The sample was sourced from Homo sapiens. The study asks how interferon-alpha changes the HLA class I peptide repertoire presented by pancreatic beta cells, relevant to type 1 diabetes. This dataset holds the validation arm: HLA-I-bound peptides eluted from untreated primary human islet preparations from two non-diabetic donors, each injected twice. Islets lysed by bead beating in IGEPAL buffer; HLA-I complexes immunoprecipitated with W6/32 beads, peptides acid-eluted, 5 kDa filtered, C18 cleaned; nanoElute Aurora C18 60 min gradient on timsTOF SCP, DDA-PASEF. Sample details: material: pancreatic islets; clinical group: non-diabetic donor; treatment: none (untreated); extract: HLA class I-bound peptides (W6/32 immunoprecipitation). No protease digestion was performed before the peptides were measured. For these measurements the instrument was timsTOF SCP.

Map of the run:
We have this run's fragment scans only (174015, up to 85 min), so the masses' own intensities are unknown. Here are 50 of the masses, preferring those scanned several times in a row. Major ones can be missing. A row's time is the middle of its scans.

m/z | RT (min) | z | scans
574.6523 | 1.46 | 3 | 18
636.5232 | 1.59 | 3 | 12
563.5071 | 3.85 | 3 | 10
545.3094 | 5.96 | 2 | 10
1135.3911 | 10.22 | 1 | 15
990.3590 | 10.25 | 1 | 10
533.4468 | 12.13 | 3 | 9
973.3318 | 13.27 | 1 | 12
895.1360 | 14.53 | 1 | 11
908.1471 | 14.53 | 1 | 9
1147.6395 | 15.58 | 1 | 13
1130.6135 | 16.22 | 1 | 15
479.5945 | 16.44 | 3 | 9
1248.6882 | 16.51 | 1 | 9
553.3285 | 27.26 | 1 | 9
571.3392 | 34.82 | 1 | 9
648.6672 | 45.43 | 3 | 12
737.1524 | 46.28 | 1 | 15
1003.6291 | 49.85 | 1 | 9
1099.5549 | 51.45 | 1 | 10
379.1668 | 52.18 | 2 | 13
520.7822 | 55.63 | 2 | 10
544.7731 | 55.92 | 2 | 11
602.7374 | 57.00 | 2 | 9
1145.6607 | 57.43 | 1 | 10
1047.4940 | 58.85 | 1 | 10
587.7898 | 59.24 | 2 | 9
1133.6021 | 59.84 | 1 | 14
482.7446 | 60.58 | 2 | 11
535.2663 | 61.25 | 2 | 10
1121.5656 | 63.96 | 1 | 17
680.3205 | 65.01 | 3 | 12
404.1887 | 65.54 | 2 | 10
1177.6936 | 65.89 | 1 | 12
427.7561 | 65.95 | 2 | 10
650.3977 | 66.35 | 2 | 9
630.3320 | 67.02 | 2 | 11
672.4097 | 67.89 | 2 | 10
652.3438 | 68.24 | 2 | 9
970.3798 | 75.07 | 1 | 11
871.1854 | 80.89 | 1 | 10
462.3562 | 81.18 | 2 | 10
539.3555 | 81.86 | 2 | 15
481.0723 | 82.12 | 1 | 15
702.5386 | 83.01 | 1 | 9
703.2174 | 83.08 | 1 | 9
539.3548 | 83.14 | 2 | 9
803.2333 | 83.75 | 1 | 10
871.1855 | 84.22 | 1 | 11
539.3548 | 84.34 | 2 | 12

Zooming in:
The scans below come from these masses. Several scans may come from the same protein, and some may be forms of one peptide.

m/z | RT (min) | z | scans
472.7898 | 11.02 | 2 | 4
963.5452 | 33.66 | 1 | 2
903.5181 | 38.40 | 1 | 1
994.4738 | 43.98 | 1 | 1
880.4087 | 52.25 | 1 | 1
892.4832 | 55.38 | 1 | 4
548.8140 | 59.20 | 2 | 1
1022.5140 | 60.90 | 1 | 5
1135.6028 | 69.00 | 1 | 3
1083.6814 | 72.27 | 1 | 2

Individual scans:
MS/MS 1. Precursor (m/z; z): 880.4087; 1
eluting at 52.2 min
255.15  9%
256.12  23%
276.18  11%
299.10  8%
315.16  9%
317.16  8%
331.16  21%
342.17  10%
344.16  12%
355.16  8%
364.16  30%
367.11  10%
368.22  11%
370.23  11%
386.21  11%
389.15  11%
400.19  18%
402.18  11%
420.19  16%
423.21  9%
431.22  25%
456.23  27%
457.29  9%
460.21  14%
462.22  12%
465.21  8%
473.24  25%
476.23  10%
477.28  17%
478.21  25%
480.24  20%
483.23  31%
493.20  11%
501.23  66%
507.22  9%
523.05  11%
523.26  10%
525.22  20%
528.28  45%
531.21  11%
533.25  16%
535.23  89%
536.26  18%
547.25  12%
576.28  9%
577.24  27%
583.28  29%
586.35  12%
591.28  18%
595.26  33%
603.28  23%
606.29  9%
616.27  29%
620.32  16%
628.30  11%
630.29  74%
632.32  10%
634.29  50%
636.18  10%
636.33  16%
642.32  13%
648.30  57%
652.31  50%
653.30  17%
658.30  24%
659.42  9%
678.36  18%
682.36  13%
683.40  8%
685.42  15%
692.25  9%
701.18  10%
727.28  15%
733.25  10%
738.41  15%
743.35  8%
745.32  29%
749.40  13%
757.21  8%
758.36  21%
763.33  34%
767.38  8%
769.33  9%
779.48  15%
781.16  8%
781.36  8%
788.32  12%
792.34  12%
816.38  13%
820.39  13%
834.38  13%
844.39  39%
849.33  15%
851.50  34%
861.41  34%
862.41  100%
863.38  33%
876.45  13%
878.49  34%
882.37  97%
Possible identities:
1) DLGGGTFDV [firm]
Explained peaks:
mz,ion
862.41,precursor-H2O
630.29,b7-H2O
501.23,b6
648.30,b7
652.31,y7
634.29,y7-H2O
763.33,b8
595.26,y6
863.38,precursor-NH3
483.23,b6-H2O
745.32,b8-H2O
577.24,y6-H2O
473.24,a6
400.19,b5
653.30,y7 iso1

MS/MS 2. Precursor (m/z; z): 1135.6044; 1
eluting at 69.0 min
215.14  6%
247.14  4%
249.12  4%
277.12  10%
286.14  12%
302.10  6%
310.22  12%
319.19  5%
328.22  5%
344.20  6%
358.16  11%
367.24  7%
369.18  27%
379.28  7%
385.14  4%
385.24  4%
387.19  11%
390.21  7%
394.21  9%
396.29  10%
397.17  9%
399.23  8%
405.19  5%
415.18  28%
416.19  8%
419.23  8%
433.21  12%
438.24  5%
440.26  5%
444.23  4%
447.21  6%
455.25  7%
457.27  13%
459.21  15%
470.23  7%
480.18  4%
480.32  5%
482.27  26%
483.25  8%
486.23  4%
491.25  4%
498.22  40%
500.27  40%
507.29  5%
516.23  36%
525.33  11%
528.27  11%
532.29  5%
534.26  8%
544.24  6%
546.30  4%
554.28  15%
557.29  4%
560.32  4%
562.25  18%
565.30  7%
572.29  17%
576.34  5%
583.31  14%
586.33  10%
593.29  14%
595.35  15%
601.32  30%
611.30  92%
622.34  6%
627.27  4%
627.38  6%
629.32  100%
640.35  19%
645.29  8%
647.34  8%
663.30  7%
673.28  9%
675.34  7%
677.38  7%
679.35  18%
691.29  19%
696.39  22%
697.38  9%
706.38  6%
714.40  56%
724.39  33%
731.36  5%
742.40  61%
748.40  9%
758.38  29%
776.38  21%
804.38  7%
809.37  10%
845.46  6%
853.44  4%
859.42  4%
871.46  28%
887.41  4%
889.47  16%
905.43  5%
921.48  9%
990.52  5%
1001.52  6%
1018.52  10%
Possible identities:
1) LTIEDGIFEV [firm]
Explained peaks:
mz,ion
629.32,b6
611.30,b6-H2O
742.40,b7
714.40,a7
724.39,b7-H2O
601.32,a6
871.46,b8-H2O
415.18,internal IEDG
679.35,y6
572.29,b5
889.47,b8
459.21,internal TIED
554.28,b5-H2O
457.27,b4
433.21,internal DGIF
286.14,internal DGI
358.16,internal IED
1018.52,b9
394.21,y3
921.48,y8
416.19,internal IEDG iso1
390.21,internal IFE
302.10,internal EDG
215.14,b2
507.29,y4
990.52,a9
328.22,b3
546.30,y5-H2O

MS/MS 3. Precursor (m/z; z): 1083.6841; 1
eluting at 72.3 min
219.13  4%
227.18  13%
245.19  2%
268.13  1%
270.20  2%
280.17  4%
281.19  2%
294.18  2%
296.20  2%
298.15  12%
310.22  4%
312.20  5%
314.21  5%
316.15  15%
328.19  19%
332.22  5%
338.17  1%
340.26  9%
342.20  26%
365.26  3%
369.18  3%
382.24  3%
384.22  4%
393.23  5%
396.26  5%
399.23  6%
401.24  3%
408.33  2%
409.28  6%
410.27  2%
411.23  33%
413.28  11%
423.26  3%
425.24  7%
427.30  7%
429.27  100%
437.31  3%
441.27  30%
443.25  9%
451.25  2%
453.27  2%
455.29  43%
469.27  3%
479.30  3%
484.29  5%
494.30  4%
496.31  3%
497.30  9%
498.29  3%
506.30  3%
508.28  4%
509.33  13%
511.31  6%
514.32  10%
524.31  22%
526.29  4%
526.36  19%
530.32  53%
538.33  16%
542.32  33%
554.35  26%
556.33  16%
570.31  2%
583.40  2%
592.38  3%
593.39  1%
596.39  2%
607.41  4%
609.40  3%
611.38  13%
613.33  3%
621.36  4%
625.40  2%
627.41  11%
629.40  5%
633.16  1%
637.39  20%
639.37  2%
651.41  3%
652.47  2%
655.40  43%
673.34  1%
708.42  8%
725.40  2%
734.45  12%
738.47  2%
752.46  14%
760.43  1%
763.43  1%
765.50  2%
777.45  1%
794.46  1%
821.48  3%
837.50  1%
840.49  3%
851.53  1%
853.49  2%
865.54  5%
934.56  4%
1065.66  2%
Possible identities:
1) LLLDVTPLSL [firm]
Explained peaks:
mz,ion
429.27,y4
530.32,y5
455.29,b4
655.40,b6
441.27,internal LLDV
342.20,internal LLD
554.35,b5
637.39,b6-H2O
328.19,internal LDV
526.36,a5
316.15,internal DVT
752.46,b7
611.38,y6-H2O
227.18,b2
734.45,b7-H2O
627.41,a6
340.26,b3
427.30,a4
399.23,internal TPLS
629.40,y6
314.21,y3-H2O
332.22,y3
865.54,b8
312.20,internal TPL
219.13,y2
934.56,b9-H2O
1065.66,precursor-H2O
294.18,internal TPL-H2O

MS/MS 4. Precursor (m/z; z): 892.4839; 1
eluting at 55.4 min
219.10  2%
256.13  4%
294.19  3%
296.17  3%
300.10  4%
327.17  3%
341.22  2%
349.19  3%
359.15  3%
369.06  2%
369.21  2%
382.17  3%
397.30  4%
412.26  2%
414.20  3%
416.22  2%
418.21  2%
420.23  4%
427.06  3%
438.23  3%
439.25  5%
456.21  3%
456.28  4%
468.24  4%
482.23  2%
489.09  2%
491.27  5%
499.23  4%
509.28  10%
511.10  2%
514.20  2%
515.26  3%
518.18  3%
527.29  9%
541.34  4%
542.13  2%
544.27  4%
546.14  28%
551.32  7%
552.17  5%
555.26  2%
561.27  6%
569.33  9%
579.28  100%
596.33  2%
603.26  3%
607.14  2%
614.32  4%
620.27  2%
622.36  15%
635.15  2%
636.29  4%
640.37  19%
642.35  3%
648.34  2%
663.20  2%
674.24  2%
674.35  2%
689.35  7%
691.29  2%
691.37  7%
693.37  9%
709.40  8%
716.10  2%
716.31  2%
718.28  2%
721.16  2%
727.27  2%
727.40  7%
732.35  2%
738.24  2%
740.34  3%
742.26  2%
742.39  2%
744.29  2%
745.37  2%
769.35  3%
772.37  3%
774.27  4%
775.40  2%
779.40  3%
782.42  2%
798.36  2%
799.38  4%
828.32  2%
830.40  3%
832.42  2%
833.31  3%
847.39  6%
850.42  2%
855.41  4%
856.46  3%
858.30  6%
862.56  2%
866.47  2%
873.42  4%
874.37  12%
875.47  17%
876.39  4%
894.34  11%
Possible identities:
1) ISLPSAASF [firm]
Explained peaks:
mz,ion
579.28,y6
640.37,b7
622.36,b7-H2O
569.33,b6
709.40,b8-H2O
551.32,b6-H2O
727.40,b8
561.27,y6-H2O
541.34,a6
256.13,internal PSA
327.17,internal PSAA
779.40,y8
414.20,internal PSAAS
674.35,y7-H2O
482.23,y5
369.21,internal LPSA

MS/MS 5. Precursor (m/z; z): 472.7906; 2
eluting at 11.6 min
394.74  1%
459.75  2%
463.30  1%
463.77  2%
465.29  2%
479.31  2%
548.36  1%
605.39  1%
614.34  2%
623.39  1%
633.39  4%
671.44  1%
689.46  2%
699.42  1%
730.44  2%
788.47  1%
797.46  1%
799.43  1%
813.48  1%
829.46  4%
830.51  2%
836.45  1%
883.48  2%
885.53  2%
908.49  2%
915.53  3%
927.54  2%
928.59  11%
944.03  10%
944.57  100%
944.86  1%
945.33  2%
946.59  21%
Possible identities:
1) RPPKPGPPV [good]
Explained peaks:
mz,ion
944.57,precursor
633.39,b6
479.31,b4
730.44,b7
788.47,y8
605.39,a6
394.74,y8++

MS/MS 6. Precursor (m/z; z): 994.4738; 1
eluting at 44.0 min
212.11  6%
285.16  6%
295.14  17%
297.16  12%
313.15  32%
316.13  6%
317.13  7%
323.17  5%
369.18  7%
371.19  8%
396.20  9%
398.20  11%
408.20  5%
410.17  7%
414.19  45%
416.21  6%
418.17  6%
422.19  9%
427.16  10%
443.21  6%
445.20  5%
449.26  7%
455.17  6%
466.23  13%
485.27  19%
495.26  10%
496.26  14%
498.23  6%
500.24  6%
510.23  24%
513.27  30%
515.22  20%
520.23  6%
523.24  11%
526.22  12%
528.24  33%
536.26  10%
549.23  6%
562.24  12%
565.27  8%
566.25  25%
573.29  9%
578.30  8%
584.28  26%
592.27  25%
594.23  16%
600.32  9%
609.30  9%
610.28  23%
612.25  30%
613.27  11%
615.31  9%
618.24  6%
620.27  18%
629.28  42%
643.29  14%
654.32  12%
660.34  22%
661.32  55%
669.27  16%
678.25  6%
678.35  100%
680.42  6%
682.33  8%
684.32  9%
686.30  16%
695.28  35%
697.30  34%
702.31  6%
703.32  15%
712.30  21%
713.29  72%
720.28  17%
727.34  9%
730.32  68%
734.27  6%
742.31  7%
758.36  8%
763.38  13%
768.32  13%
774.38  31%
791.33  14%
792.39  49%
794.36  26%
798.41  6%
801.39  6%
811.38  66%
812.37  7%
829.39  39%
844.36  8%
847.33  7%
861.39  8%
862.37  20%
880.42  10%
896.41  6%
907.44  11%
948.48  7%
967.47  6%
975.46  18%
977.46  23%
Possible identities:
1) AMNPTNTVF [firm]
Explained peaks:
mz,ion
678.35,y6
713.29,b7-NH3
730.32,b7
811.38,b8-H2O
661.32,y6-NH3
792.39,y7
414.19,b4
629.28,b6
829.39,b8
313.15,internal NPT
774.38,y7-H2O
612.25,b6-NH3
513.27,internal PTNTV
977.46,precursor-NH3
660.34,y6-H2O
712.30,b7-H2O
515.22,b5
295.14,internal NPT-H2O
812.37,b8-NH3
317.13,b3
212.11,internal NP
801.39,a8

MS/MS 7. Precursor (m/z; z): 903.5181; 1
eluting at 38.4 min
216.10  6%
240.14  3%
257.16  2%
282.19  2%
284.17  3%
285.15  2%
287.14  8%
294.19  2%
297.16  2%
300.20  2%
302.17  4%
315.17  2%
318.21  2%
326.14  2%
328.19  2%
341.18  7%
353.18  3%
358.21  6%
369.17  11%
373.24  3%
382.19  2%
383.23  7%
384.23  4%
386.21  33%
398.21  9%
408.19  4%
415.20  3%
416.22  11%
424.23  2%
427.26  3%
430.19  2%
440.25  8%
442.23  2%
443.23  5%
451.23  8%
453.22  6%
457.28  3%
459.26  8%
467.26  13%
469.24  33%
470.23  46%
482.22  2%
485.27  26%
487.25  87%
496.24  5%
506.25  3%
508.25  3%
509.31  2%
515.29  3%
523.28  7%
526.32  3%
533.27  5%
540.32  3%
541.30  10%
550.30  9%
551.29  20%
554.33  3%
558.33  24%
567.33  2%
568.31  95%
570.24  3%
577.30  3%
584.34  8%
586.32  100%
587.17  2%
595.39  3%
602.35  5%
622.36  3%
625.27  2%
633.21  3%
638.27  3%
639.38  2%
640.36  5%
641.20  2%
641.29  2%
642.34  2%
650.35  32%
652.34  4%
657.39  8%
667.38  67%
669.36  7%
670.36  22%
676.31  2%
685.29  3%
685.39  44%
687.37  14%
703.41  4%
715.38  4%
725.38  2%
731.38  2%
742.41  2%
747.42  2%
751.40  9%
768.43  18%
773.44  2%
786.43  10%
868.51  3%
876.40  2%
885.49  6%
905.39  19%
Possible identities:
1) TVTNAVVTV [firm]
Explained peaks:
mz,ion
586.32,b6
568.31,b6-H2O
487.25,b5
667.38,b7-H2O
470.23,b5-NH3
685.39,b7
386.21,internal VTNA
469.24,b5-H2O
558.33,a6
768.43,b8-H2O
416.22,b4
786.43,b8
398.21,b4-H2O
584.34,y6-H2O
657.39,a7
287.14,internal TNA
459.26,a5
885.49,precursor-H2O
216.10,internal TN
602.35,y6
703.41,y7
384.23,internal NAVV
302.17,b3
285.15,internal NAV
318.21,y3
315.17,internal VTN
297.16,internal VTN-H2O

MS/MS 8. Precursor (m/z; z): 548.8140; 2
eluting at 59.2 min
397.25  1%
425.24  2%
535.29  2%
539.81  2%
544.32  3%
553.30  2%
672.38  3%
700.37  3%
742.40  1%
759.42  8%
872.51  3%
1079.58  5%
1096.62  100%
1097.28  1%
Possible identities:
1) (-17.03)-QLLSQFLKH [firm]
Explained peaks:
mz,ion
1096.62,precursor
759.42,y6
544.32,y4
700.37,b6
872.51,y7
672.38,y5
425.24,b4
535.29,b5-H2O
553.30,b5
539.81,precursor-H2O++
397.25,y3
742.40,y6-NH3

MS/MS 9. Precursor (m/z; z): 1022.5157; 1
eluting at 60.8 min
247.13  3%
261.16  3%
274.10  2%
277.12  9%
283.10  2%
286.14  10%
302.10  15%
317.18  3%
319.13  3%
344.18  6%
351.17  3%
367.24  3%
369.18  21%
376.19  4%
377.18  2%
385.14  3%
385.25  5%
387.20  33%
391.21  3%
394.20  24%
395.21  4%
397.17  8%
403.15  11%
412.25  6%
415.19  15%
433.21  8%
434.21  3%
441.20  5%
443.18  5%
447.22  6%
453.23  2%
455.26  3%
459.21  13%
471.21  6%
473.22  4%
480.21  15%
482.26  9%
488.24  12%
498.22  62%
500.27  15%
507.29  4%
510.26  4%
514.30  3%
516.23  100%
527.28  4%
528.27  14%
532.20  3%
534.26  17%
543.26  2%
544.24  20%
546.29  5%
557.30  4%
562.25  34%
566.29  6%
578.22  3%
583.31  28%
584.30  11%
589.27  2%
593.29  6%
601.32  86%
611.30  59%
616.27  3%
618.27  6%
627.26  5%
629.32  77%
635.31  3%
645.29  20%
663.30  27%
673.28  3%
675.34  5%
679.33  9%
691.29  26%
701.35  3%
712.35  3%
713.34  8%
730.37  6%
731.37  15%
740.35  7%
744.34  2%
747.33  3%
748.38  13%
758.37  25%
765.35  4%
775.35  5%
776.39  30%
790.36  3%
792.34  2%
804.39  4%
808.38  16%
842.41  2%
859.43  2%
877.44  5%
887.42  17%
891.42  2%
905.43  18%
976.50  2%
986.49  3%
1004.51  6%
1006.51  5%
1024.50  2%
Relative to scan 2, this peptide measures about 113.09 Da lighter. Shared peaks include that scan's y3 and y4. Moved by the same mass: that scan's b4 to 344.18 (b3 here), b5 to 459.21 (b4 here), b6 to 516.23 (b5 here), b7 to 629.32 (b6 here), b8 to 776.39 (b7 here).
Possible identities:
1) TIEDGIFEV [firm]
Explained peaks:
mz,ion
516.23,b5
601.32,a6
629.32,b6
498.22,b5-H2O
611.30,b6-H2O
776.39,b7
758.37,b7-H2O
394.20,y3
905.43,b8
887.42,b8-H2O
808.38,y7
415.19,internal IEDG
302.10,internal EDG
748.38,a7
459.21,b4
488.24,a5
286.14,internal DGI
679.33,y6
277.12,internal FE
433.21,internal DGIF
447.22,internal GIFE
344.18,b3
1004.51,precursor-H2O
441.20,b4-H2O
877.44,a8
546.29,y5-H2O
376.19,y3-H2O
395.21,y3 iso1
507.29,y4
434.21,internal DGIF iso1
261.16,internal IF
247.13,y2
790.36,y7-H2O

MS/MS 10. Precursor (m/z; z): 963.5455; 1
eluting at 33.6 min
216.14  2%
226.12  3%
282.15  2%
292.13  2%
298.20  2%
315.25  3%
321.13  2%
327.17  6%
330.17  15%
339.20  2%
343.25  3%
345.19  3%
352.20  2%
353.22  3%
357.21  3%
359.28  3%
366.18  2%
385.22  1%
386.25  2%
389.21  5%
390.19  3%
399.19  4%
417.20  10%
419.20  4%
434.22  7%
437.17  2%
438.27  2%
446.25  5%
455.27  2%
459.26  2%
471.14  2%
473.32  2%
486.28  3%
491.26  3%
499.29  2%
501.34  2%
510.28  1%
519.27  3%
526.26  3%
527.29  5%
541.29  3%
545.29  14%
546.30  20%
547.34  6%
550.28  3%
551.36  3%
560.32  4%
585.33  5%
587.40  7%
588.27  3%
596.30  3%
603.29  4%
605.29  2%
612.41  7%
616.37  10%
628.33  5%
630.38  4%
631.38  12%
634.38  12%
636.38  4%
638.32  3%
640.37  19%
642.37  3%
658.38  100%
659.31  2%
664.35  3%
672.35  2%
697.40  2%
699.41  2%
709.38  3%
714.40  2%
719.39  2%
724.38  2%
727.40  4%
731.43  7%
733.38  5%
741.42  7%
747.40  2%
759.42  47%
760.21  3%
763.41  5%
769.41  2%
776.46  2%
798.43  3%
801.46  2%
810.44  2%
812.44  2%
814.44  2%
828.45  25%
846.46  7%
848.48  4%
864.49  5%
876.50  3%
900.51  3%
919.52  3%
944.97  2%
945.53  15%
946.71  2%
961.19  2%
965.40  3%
Possible identities:
1) SLESKLTSV [firm]
Explained peaks:
mz,ion
658.38,b6
759.42,b7
828.45,b8-H2O
640.37,b6-H2O
945.53,precursor-H2O
330.17,b3
545.29,b5
634.38,y6
616.37,y6-H2O
417.20,b4
741.42,b7-H2O
846.46,b8
731.43,a7
547.34,y5
763.41,y7
527.29,b5-H2O
389.21,a4
630.38,a6
399.19,b4-H2O
876.50,y8
216.14,internal SK

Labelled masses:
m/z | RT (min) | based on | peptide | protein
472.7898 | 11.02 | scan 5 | RPPKPGPPV | MMP15
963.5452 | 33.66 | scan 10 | SLESKLTSV | ADGRG1
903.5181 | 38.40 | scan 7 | TVTNAVVTV | HSPA8
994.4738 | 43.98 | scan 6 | AMNPTNTVF | HSPA8
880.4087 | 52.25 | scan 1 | DLGGGTFDV | HSPA8 (or a close relative)
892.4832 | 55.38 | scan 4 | ISLPSAASF | ADGRG1
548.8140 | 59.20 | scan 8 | (-17.03)-QLLSQFLKH | ADGRG1
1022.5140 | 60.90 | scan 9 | TIEDGIFEV | HSPA8 (or a close relative)
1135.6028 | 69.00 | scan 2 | LTIEDGIFEV | HSPA8 (or a close relative)
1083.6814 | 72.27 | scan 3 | LLLDVTPLSL | HSPA8 (or a close relative)

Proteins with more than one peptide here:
- Scans 1, 2, 3, 6, 7 and 9: 6 peptides of Heat shock cognate 71 kDa protein (HSPA8, P11142). These scans cover residues 60-68, 138-146, 199-207, 210-219 and 392-401 of its 646 residues. 4 of the peptides could also come from a close relative.
- Scans 4, 8 and 10: 3 peptides of Adhesion G-protein coupled receptor G1 (ADGRG1, Q9Y653). These scans cover residues 149-157, 184-192 and 211-219 of its 693 residues.